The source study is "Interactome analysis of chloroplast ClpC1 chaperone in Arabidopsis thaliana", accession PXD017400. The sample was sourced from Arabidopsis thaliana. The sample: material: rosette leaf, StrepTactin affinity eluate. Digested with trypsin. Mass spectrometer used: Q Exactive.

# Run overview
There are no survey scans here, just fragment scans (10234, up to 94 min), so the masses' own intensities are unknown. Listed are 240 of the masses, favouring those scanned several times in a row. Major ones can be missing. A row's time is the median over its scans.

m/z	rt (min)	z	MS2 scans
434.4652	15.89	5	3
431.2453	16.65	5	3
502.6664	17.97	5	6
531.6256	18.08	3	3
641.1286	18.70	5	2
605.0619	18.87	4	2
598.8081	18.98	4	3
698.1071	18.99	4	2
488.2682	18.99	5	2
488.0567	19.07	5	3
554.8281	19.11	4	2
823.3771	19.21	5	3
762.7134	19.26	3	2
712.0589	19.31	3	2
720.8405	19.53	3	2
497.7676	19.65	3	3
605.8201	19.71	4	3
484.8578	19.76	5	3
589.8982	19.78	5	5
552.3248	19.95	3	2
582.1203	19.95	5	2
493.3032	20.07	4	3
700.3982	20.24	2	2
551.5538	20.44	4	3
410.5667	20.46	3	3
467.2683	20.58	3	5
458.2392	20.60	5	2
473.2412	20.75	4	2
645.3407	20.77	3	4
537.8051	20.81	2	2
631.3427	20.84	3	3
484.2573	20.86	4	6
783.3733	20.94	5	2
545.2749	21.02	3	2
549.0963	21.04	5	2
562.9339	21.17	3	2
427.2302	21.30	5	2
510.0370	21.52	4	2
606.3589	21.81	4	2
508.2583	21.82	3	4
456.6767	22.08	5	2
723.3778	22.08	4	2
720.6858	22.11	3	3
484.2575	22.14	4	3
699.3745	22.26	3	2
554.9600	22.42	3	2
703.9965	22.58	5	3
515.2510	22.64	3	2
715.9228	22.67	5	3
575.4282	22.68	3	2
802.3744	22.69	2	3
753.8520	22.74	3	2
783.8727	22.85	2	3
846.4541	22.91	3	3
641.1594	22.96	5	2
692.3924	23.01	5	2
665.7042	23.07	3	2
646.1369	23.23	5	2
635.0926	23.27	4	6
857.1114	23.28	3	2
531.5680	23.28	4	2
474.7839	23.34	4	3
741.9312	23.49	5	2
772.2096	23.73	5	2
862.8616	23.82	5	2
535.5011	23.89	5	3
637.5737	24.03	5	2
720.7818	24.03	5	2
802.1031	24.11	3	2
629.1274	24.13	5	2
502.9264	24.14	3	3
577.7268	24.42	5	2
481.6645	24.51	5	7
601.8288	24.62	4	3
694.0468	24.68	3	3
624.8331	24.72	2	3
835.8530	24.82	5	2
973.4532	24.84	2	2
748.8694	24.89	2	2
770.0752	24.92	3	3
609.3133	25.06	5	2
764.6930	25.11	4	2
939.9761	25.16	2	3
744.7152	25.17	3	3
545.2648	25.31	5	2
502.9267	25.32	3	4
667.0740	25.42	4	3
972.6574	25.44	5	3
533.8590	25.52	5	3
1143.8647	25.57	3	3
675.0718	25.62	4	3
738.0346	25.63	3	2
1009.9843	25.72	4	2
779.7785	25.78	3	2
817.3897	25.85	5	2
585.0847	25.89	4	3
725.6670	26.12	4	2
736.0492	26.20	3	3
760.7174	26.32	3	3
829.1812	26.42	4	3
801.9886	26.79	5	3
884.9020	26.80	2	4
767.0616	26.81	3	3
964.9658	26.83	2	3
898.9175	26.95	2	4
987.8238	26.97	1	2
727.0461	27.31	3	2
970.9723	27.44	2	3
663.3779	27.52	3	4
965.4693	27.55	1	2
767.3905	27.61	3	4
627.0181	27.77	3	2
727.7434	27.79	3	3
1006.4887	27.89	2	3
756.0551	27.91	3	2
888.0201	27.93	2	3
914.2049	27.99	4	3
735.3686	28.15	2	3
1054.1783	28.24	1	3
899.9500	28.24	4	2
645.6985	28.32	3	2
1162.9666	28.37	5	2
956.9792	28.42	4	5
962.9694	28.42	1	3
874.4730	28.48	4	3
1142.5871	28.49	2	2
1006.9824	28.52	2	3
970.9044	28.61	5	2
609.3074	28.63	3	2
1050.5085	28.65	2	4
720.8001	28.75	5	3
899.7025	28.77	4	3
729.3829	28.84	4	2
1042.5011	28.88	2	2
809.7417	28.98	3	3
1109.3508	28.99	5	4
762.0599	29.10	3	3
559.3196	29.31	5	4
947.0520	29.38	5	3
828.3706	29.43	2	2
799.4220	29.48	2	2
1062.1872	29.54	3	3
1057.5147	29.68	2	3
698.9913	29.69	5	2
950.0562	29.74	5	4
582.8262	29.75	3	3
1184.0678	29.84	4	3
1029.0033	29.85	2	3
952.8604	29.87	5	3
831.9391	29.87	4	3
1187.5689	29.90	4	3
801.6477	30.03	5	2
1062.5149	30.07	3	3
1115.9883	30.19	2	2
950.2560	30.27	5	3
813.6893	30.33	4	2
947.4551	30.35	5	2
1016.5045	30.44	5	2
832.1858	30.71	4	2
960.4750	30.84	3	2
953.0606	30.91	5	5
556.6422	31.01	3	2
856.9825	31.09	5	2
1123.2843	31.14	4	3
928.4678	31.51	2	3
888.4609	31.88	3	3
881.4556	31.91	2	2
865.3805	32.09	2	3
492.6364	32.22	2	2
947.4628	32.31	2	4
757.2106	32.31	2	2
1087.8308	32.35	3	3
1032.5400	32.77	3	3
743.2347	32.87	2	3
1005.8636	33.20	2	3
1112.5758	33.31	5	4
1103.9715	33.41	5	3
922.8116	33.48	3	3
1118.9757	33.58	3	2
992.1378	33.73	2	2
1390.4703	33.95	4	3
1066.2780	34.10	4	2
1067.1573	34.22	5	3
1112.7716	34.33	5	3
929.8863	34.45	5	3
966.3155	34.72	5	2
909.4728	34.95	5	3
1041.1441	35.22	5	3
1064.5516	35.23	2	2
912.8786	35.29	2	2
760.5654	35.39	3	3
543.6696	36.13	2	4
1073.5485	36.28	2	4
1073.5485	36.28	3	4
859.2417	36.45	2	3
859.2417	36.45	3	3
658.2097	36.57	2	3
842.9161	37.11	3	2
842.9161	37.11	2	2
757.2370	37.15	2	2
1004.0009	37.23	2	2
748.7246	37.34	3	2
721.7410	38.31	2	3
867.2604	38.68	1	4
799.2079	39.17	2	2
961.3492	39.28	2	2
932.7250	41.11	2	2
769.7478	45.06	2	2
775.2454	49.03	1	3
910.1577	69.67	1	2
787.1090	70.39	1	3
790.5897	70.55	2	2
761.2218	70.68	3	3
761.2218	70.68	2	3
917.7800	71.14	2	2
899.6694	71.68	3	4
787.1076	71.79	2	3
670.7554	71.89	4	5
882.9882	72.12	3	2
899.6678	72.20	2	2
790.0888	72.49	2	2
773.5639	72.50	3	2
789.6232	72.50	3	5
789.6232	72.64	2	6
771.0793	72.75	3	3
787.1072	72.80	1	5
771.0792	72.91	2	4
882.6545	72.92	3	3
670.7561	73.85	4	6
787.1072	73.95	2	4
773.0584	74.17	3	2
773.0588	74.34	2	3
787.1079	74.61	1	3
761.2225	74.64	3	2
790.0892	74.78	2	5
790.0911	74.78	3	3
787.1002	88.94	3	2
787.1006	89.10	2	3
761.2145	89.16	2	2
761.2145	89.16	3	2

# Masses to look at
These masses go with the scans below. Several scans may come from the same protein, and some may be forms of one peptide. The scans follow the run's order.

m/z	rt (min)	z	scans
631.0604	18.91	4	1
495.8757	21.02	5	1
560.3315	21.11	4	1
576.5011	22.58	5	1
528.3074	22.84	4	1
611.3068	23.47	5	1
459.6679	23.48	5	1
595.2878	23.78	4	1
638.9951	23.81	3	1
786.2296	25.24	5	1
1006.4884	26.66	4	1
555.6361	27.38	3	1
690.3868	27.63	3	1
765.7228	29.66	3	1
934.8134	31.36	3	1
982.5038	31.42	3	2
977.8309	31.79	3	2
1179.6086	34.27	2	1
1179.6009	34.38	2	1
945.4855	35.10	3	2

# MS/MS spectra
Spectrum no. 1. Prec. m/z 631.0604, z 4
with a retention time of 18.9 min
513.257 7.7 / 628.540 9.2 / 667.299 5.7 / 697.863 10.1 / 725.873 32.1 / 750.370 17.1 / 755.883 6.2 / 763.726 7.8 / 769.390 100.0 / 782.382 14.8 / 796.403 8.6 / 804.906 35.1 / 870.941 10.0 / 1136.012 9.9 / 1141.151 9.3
Peaks accounted for: y14++ 725.873, y15++ 769.390, y15+++ 513.257, y16++ 804.906, b7+ 782.382
Peptide matches:
1) SFSKGFQMASGGGFSSKRESVSPR 60%
2) something unlisted 40%
Source protein: Subtilisin-like protease SBT1.8 (SBT1.8, Q9ZUF6), if the peptide is right

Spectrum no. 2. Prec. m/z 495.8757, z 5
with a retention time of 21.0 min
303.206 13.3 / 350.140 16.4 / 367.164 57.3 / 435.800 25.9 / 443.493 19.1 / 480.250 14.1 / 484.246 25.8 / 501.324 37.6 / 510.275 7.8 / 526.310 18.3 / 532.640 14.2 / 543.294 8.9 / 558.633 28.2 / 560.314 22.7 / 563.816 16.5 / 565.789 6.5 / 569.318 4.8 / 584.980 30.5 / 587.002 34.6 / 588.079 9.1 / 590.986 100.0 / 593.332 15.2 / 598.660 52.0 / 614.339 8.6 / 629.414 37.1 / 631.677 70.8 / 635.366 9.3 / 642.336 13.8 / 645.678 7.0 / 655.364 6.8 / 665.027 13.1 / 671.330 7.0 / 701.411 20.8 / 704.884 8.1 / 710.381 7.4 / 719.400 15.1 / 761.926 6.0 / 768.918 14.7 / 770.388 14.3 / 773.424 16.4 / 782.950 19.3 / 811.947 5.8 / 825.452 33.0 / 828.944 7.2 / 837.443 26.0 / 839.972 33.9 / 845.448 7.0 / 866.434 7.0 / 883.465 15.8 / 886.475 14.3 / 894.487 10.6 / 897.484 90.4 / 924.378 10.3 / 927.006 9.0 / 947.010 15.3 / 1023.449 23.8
Peaks accounted for: y5+ 501.324, y6+ 629.414, y8++ 435.800, y12++ 701.411, y13++ 782.950, y14++ 839.972, y14+++ 560.314, y15++ 897.484, y15+++ 598.660, y16++ 947.010, y16+++ 631.677, b5+ 484.246
Peptide matches:
1) AVANQVVDNYYRPDLKKAALAR 90%
Source protein: Large ribosomal subunit protein eL28z (RPL28A, O82204)

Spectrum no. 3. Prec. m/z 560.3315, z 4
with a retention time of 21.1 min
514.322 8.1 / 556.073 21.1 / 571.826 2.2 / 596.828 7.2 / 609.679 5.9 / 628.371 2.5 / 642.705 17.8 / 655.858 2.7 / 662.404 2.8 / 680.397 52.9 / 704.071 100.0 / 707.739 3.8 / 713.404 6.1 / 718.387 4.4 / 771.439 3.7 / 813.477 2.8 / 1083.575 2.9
Peaks accounted for: y9++ 514.322, y10++ 571.826, y11++ 628.371, y14++ 771.439, y16+++ 609.679, y17+++ 642.705, y18+++ 680.397, y19+++ 704.071, y6-NH3+ 713.404, parent-NH3++++ 556.073
Peptide matches:
1) KAIVERASQLDVVVTNRLAR 90%
Source protein: Large ribosomal subunit protein eL32z (RPL32A, P49211)

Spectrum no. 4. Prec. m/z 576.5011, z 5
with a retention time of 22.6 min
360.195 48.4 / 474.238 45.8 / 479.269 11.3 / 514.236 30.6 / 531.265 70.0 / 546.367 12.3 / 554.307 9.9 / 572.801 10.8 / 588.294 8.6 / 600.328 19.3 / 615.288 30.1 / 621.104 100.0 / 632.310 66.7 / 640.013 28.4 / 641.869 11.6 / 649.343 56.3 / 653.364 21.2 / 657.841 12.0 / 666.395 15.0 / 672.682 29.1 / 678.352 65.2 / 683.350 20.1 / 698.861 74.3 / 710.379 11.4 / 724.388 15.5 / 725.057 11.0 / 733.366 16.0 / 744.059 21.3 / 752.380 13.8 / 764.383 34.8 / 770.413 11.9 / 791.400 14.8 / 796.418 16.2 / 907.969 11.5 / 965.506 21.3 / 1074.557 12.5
Peaks accounted for: y4+ 360.195, y5+ 474.238, y6+ 531.265, y7+ 632.310, y8+ 733.366, y12++ 588.294, b5+ 554.307, b6+ 683.350, b18+++ 649.343, b19+++ 678.352, y6-NH3+ 514.236, y7-NH3+ 615.288, b17-H2O++ 907.969
Peptide matches:
1) AFVVHELKDDLGKGGHELSLTTGNAGGR 90%
Source protein: Superoxide dismutase [Cu-Zn] 2, chloroplastic (CSD2, O78310)

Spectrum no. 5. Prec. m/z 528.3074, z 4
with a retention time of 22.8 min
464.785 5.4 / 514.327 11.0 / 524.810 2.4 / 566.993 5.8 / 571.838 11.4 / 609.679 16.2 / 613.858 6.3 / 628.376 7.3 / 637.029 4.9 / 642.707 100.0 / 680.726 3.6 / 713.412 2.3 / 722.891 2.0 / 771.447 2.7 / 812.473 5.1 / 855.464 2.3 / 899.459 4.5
Compared with scan 3, the neutral mass is about 128.10 Da lighter. Shared peaks include scan 3's y9++, y10++, y11++, y14++, y16+++ and y17+++.
Peaks accounted for: y8++ 464.785, y9++ 514.327, y10++ 571.838, y11++ 628.376, y14++ 771.447, y16+++ 609.679, y17+++ 642.707, b8+ 855.464, y6-NH3+ 713.412, y7-NH3+ 812.473
Peptide matches:
1) AIVERASQLDVVVTNRLAR 90%
Source protein: Large ribosomal subunit protein eL32z (RPL32A, P49211)

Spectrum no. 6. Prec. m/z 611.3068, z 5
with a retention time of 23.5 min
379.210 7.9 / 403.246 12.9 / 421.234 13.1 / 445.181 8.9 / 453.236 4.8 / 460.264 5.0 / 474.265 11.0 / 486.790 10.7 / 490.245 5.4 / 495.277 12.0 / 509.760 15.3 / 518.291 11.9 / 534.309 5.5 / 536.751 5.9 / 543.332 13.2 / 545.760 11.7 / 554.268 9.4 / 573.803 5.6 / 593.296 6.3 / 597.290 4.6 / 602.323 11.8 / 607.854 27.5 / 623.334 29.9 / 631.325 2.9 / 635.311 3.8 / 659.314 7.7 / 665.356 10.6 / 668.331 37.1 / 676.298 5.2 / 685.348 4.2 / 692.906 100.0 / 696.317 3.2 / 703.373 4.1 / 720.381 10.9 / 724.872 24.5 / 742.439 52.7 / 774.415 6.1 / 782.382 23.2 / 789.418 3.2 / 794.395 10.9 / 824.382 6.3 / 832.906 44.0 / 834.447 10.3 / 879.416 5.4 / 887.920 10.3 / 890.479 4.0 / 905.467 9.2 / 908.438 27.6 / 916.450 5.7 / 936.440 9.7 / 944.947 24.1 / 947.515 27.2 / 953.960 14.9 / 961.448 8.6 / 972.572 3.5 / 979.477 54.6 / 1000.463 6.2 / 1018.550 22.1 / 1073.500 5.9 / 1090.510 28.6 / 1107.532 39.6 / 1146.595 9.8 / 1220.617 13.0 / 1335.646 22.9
Peaks accounted for: y3+ 421.234, y4+ 534.309, y5+ 665.356, y6+ 794.395, y7+ 908.438, y8+ 979.477, y8++ 490.245, y9+ 1107.532, y9++ 554.268, y10+ 1220.617, y11+ 1335.646, y11++ 668.331, y12++ 724.872, y13++ 782.382, y14++ 832.906, y17++ 953.960, b4+ 495.277, b5+ 623.334, b6+ 720.381, b8+ 890.479, b9+ 947.515, b9++ 474.265, b10+ 1018.550, b11+ 1146.595, b11++ 573.803, b12++ 602.323, y8-H2O+ 961.448, y9-NH3+ 1090.510, y9-NH3++ 545.760, y11-H2O++ 659.314, y14-NH3++ 824.382, y15-H2O++ 887.920, y16-H2O++ 916.450, y17-H2O++ 944.947, y20-NH3++ 1073.500, b6-NH3+ 703.373, int. IHQ 379.210
Peptide matches:
1) IMIHQPLGGAQGGQTDIDIQANEMLHHK 99%
Source protein: ATP-dependent Clp protease proteolytic subunit 5, chloroplastic (CLPP5, Q9S834)

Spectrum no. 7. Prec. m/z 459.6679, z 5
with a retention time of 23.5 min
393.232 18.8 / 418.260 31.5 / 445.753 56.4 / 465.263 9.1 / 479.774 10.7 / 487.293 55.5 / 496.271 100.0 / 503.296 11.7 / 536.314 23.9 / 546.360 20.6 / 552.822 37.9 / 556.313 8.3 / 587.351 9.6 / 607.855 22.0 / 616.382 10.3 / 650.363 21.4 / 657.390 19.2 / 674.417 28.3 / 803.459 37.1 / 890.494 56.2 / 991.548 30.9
Peaks accounted for: y4+ 418.260, y5+ 546.360, y6+ 674.417, y7+ 803.459, y8+ 890.494, y8++ 445.753, y9+ 991.548, y9++ 496.271, y10++ 552.822, b4+ 503.296, b5+ 616.382, y6-NH3+ 657.390, y7-H2O++ 393.232, b9-H2O++ 536.314
Peptide matches:
1) IKFNIKFPTTLTSEQKTGLK 90%
Source protein: At2g20550 (At2g20550, Q9SIL4)

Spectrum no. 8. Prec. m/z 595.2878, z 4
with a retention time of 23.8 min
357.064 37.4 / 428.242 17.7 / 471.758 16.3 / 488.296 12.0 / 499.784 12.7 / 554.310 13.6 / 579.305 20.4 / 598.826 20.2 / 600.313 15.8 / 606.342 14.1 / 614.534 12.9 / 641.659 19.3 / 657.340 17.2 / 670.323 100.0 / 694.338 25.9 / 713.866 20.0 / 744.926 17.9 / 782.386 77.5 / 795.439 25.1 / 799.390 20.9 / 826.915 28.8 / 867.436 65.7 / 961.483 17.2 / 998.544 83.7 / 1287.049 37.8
Peaks accounted for: y6+ 795.439, y9++ 598.826, y11++ 713.866, y12++ 782.386, y14++ 867.436, y16++ 961.483, y17+++ 670.323
Peptide matches:
1) [Acetyl]-ANAASGMAVHDDC[Carbamidomethyl]KLKFMELK 90%
Source protein: Actin-depolymerizing factor 3 (ADF3, Q9ZSK4) (or a close relative)

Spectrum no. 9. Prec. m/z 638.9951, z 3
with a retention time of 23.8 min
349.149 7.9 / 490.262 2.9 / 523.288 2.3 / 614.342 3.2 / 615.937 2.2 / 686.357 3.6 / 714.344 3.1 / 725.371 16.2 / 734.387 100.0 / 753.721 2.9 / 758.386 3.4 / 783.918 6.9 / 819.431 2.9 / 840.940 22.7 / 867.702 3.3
Peaks accounted for: y12++ 734.387, y13++ 783.918, y14++ 840.940, b3+ 349.149, y12-H2O++ 725.371
Peptide matches:
1) SFNVPTTHWSGRIWAR 60%
2) something unlisted 40%
Source protein: Pathogenesis-related thaumatin superfamily protein (At2g28790, A0A1P8B068), if the peptide is right

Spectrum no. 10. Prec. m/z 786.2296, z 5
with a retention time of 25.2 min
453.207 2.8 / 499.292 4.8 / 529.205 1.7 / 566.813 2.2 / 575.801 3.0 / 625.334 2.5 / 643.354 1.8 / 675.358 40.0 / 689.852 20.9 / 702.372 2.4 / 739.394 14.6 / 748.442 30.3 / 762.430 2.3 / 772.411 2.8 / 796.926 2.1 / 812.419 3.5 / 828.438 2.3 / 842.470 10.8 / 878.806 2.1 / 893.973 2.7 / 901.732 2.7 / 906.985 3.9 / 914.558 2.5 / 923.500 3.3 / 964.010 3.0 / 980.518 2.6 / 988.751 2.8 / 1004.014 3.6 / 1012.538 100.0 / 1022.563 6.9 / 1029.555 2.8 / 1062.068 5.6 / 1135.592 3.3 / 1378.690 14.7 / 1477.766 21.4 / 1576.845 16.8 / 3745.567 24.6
Peaks accounted for: y8+ 914.558, y9+ 1029.555, y13++ 748.442, y13+++ 499.292, y15++ 842.470, y16++ 906.985, y17++ 964.010, y18++ 1012.538, y18+++ 675.358, y19++ 1062.068, b13++ 739.394, b14+ 1576.845, y18-NH3++ 1004.014, b16-H2O++ 893.973, int. PNEGM 529.205
Peptide matches:
1) LTIPVNTVIHPEYVEVVPNEGMPLQKDQAKKGNLR 90%
Source protein: At2g20550 (At2g20550, Q9SIL4)

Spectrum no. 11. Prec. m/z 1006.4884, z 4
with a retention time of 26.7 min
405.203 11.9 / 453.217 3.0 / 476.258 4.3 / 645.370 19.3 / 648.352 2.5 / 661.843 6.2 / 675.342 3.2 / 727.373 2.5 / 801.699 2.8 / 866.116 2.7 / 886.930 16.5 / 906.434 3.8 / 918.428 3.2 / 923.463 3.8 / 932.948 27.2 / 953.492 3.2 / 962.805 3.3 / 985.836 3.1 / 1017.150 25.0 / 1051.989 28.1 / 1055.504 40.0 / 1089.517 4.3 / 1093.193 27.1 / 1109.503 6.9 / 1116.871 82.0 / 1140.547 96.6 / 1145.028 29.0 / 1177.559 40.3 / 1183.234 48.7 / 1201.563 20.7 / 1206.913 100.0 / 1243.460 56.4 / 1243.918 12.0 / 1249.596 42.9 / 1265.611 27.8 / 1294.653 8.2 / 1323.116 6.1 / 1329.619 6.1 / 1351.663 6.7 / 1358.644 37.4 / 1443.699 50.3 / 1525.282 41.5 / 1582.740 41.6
Peaks accounted for: y6+ 645.370, y8+ 923.463, y11++ 661.843, y15++ 886.930, y18++ 1051.989, y19++ 1109.503, y20++ 1145.028, y21++ 1201.563, y22++ 1265.611, y23++ 1323.116, y24++ 1358.644, y26++ 1443.699, y26+++ 962.805, y27+++ 1017.150, y28++ 1582.740, y28+++ 1055.504, y29+++ 1093.193, y30+++ 1116.871, y31+++ 1140.547, y32+++ 1183.234, y33+++ 1206.913, y34+++ 1249.596, b6+ 675.342, y8-NH3+ 906.434, b11-NH3+ 1177.559
Peptide matches:
1) YLQAQAAIDYGIADKIADSQDSSFEKRDYDGTLAQR 99%
Source protein: ATP-dependent Clp protease proteolytic subunit-related protein 1, chloroplastic (CLPR1, Q9XJ35)

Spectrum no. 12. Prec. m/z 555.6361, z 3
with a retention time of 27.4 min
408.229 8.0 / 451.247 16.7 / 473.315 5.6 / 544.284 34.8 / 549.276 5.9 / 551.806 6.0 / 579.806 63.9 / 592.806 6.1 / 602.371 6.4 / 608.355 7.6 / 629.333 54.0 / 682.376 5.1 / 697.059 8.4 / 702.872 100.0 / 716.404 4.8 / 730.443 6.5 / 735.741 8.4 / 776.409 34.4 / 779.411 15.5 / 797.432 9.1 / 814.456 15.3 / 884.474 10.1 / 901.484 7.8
Peaks accounted for: y5+ 602.371, y7+ 814.456, y8+ 901.484, y8++ 451.247, y9++ 544.284, y10++ 579.806, y11++ 629.333, y12++ 702.872, y13++ 776.409, b3+ 408.229, y7-NH3+ 797.432
Peptide matches:
1) IFFVAWSPDTARVR 99%
Source protein: Actin-depolymerizing factor 3 (ADF3, Q9ZSK4)

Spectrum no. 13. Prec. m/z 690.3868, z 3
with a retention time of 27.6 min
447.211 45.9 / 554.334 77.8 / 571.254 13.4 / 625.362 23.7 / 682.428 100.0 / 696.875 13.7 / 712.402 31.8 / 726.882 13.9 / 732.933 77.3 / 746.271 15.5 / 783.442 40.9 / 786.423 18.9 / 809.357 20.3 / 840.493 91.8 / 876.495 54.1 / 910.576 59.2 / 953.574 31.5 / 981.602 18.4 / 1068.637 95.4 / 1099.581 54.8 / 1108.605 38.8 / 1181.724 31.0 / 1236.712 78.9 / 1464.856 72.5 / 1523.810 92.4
Peaks accounted for: y8+ 910.576, y9+ 981.602, y10+ 1068.637, y11+ 1181.724, y13+ 1464.856, y13++ 732.933, y14++ 783.442, y16++ 876.495, int. PKNTLK 682.428
Peptide matches:
1) FAVADTPWISAPKNTLKPL 90%
Source protein: DNA-3-methyladenine glycosylase (MAG, Q39147)

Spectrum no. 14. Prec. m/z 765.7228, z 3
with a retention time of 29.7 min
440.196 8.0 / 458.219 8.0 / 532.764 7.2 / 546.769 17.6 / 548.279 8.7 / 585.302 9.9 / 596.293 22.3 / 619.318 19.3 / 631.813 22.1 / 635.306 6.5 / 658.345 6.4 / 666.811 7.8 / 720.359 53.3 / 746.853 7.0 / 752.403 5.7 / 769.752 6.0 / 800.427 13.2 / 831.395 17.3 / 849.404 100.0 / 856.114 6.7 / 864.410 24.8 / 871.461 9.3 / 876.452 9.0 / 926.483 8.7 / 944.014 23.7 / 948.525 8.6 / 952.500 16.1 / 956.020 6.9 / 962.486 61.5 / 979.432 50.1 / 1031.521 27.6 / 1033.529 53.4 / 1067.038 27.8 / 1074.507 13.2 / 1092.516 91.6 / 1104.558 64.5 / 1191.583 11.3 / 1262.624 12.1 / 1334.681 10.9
Peaks accounted for: y6+ 548.279, y7+ 619.318, y8+ 720.359, y9+ 849.404, y10+ 962.486, y11+ 1033.529, y12+ 1104.558, b5+ 458.219, b8+ 864.410, b9+ 979.432, b10+ 1092.516, b10++ 546.769, b11+ 1191.583, b11++ 596.293, b12+ 1262.624, b12++ 631.813, b18++ 952.500, b20++ 1031.521, b21++ 1067.038, y9-H2O+ 831.395, b10-H2O+ 1074.507
Peptide matches:
1) EVTGAKYDDLVAAIETARSAASG 99%
Source protein: Thioredoxin F1, chloroplastic (At3g02730, Q9XFH8)

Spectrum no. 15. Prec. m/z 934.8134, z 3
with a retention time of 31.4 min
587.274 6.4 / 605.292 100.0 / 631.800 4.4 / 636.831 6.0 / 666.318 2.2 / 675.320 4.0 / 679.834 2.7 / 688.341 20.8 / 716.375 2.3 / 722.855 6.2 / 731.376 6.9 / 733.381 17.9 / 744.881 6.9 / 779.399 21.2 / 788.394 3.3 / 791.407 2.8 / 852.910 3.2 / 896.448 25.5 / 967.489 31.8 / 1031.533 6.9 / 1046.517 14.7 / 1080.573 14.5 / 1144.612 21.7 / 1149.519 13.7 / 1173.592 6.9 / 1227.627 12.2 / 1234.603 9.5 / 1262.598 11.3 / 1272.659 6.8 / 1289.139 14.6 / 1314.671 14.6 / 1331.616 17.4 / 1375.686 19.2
Peaks accounted for: y6+ 605.292, y7+ 733.381, y8+ 896.448, y9+ 967.489, y10+ 1080.573, y11+ 1227.627, y12+ 1314.671, b10+ 1144.612, b11+ 1272.659, b11++ 636.831, b12+ 1375.686, b12++ 688.341, b13++ 744.881, b14++ 788.394, y6-H2O+ 587.274, y7-NH3+ 716.375, b12-NH3++ 679.834, b14-H2O++ 779.399
Peptide matches:
1) IIGFDNTRQVQCISFIAYKPPSFTG 90%
Source protein: Ribulose bisphosphate carboxylase small subunit 1A, chloroplastic (RBCS-1A, P10795)

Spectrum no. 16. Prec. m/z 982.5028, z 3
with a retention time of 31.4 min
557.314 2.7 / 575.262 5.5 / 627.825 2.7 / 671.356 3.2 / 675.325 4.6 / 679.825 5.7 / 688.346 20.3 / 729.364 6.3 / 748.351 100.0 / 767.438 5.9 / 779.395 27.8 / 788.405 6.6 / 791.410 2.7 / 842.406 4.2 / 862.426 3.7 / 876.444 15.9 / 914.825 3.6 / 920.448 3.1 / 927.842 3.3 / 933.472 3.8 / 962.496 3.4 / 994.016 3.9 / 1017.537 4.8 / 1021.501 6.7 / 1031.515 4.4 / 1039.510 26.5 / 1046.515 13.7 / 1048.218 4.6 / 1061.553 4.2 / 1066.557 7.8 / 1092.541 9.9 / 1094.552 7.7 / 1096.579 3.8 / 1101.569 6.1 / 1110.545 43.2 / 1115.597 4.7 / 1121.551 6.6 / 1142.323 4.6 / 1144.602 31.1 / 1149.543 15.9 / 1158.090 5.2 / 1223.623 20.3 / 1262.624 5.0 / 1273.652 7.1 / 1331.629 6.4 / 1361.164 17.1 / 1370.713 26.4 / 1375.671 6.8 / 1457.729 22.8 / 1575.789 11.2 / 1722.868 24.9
Peaks accounted for: y7+ 748.351, y8+ 876.444, y9+ 1039.510, y10+ 1110.545, y11+ 1223.623, y12+ 1370.713, y13+ 1457.729, y13++ 729.364, y23++ 1331.629, b10+ 1144.602, b12+ 1375.671, b12++ 688.346, b14+ 1575.789, b14++ 788.405, b15+ 1722.868, y9-H2O+ 1021.501, y10-H2O+ 1092.541, b11-H2O++ 627.825, b12-NH3++ 679.825, b14-H2O++ 779.395
Peptide matches:
1) IIGFDNTRQVQCISFIAYKPPSFTEA 90%
Source protein: Ribulose bisphosphate carboxylase small subunit 2B, chloroplastic (RBCS-2B, P10797) (or a close relative)

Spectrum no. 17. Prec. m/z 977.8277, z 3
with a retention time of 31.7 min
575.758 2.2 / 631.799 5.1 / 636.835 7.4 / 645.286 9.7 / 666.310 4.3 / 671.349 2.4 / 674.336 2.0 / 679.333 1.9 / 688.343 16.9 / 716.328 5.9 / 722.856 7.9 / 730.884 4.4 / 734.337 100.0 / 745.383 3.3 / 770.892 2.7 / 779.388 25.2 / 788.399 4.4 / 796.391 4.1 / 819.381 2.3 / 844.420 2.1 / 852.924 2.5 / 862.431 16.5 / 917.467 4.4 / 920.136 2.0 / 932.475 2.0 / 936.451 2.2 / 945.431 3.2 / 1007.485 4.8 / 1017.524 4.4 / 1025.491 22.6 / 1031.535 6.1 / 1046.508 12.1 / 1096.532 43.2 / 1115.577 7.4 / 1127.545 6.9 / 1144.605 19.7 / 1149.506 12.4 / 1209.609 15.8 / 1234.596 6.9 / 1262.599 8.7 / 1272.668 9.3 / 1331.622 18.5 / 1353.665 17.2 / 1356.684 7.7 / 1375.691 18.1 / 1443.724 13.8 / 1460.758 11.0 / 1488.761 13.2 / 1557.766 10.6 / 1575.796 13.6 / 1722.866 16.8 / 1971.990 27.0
Peaks accounted for: y7+ 734.337, y8+ 862.431, y9+ 1025.491, y10+ 1096.532, y11+ 1209.609, y12+ 1356.684, y13+ 1443.724, b10+ 1144.605, b11+ 1272.668, b11++ 636.835, b12+ 1375.691, b12++ 688.343, b13+ 1488.761, b14+ 1575.796, b14++ 788.399, b15+ 1722.866, y7-H2O+ 716.328, y8-H2O+ 844.420, y9-H2O+ 1007.485, b12-H2O++ 679.333, b14-H2O+ 1557.766, b14-H2O++ 779.388, b15-H2O++ 852.924, int. PPSFTD 645.286
Peptide matches:
1) IIGFDNTRQVQCISFIAYKPPSFTDA 90%
Source protein: Ribulose bisphosphate carboxylase small subunit 1B, chloroplastic (RBCS-1B, P10796)

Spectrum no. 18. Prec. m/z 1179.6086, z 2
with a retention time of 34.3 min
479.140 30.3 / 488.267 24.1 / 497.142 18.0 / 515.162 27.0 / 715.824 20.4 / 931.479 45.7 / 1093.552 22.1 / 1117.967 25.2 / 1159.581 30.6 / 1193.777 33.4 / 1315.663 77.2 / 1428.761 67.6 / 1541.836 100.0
Peaks accounted for: y8+ 931.479, y10+ 1159.581, y12+ 1315.663, y13+ 1428.761, y14+ 1541.836
Peptide matches:
1) DLGSSSNGVIIGVLDTGVWPESR 60%
2) something unlisted 40%
Source protein: Subtilisin-like protease SBT1.8 (SBT1.8, Q9ZUF6), if the peptide is right

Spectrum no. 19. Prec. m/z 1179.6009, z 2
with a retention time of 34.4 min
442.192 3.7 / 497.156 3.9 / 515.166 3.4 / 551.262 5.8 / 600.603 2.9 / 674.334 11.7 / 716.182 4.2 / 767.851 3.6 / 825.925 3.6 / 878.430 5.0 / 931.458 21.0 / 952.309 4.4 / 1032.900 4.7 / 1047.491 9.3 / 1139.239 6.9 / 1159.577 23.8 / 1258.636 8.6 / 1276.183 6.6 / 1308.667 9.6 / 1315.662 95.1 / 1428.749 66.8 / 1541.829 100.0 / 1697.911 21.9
Peaks accounted for: y5+ 674.334, y8+ 931.458, y10+ 1159.577, y11+ 1258.636, y12+ 1315.662, y13+ 1428.749, y14+ 1541.829, y16+ 1697.911, b5-H2O+ 442.192
Peptide matches:
1) DLGSSSNGVIIGVLDTGVWPESR 90%
Source protein: Subtilisin-like protease SBT1.8 (SBT1.8, Q9ZUF6)

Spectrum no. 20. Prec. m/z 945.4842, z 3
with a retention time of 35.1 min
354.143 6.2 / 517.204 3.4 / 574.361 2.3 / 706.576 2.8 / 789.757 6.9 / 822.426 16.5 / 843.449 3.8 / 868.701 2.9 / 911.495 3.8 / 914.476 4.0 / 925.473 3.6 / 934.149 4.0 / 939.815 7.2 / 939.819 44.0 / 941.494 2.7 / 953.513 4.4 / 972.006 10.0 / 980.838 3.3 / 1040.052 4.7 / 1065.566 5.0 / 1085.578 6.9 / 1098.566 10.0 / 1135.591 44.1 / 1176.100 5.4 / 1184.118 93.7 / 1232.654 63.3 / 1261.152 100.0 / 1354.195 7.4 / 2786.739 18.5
Peaks accounted for: y7+ 941.494, y13++ 843.449, y15++ 972.006, y18++ 1135.591, y19++ 1184.118, y20++ 1232.654, y21++ 1261.152, b4-NH3+ 354.143, b21-H2O++ 1176.100, parent-NH3+++ 939.815
Peptide matches:
1) QGQGPPPMVQERFQSIISQLFQYR 90%
Source protein: ATP-dependent Clp protease proteolytic subunit 5, chloroplastic (CLPP5, Q9S834)

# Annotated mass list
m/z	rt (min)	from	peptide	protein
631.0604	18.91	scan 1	SFSKGFQMASGGGFSSKRESVSPR (uncertain)	SBT1.8, if the peptide is right
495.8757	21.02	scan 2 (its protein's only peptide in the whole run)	AVANQVVDNYYRPDLKKAALAR	RPL28A (rests on one peptide)
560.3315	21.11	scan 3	KAIVERASQLDVVVTNRLAR	RPL32A
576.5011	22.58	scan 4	AFVVHELKDDLGKGGHELSLTTGNAGGR	CSD2
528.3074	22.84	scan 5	AIVERASQLDVVVTNRLAR	RPL32A
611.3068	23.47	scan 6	IMIHQPLGGAQGGQTDIDIQANEMLHHK	CLPP5
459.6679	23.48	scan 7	IKFNIKFPTTLTSEQKTGLK	At2g20550 (Q9SIL4)
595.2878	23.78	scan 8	[Acetyl]-ANAASGMAVHDDC[Carbamidomethyl]KLKFMELK	ADF3 (or a close relative)
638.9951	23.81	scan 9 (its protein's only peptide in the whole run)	SFNVPTTHWSGRIWAR (uncertain)	Pathogenesis-related thaumatin superfamily protein (A0A1P8B068), if the peptide is right (rests on one peptide)
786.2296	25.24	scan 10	LTIPVNTVIHPEYVEVVPNEGMPLQKDQAKKGNLR	At2g20550 (Q9SIL4)
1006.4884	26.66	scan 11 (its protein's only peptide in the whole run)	YLQAQAAIDYGIADKIADSQDSSFEKRDYDGTLAQR	CLPR1 (rests on one peptide)
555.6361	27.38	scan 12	IFFVAWSPDTARVR	ADF3
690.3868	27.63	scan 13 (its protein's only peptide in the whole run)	FAVADTPWISAPKNTLKPL	MAG (rests on one peptide)
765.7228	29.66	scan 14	EVTGAKYDDLVAAIETARSAASG	At3g02730
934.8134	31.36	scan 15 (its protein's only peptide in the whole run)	IIGFDNTRQVQCISFIAYKPPSFTG	RBCS-1A (rests on one peptide)
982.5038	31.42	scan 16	IIGFDNTRQVQCISFIAYKPPSFTEA	RBCS-2B (or a close relative)
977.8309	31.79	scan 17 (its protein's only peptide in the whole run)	IIGFDNTRQVQCISFIAYKPPSFTDA	RBCS-1B (rests on one peptide)
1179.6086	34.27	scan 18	DLGSSSNGVIIGVLDTGVWPESR (uncertain)	SBT1.8, if the peptide is right
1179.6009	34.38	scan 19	DLGSSSNGVIIGVLDTGVWPESR	SBT1.8
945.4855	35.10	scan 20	QGQGPPPMVQERFQSIISQLFQYR	CLPP5

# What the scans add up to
- Scans 3 and 5: 2 peptides of Large ribosomal subunit protein eL32z (RPL32A, P49211). These scans cover residues 107-126 of its 133 residues.
- Scans 6 and 20: 2 peptides of ATP-dependent Clp protease proteolytic subunit 5, chloroplastic (CLPP5, Q9S834). These scans cover residues 100-123 and 215-242 of its 298 residues.
- Scans 7 and 10: 2 peptides of At2g20550 (At2g20550, Q9SIL4). These scans cover residues 226-280 of its 284 residues.
- Scans 8 and 12: 2 peptides of Actin-depolymerizing factor 3 (ADF3, Q9ZSK4). These scans cover residues 2-22 and 85-98 of its 139 residues. 1 of the peptides could also come from a close relative.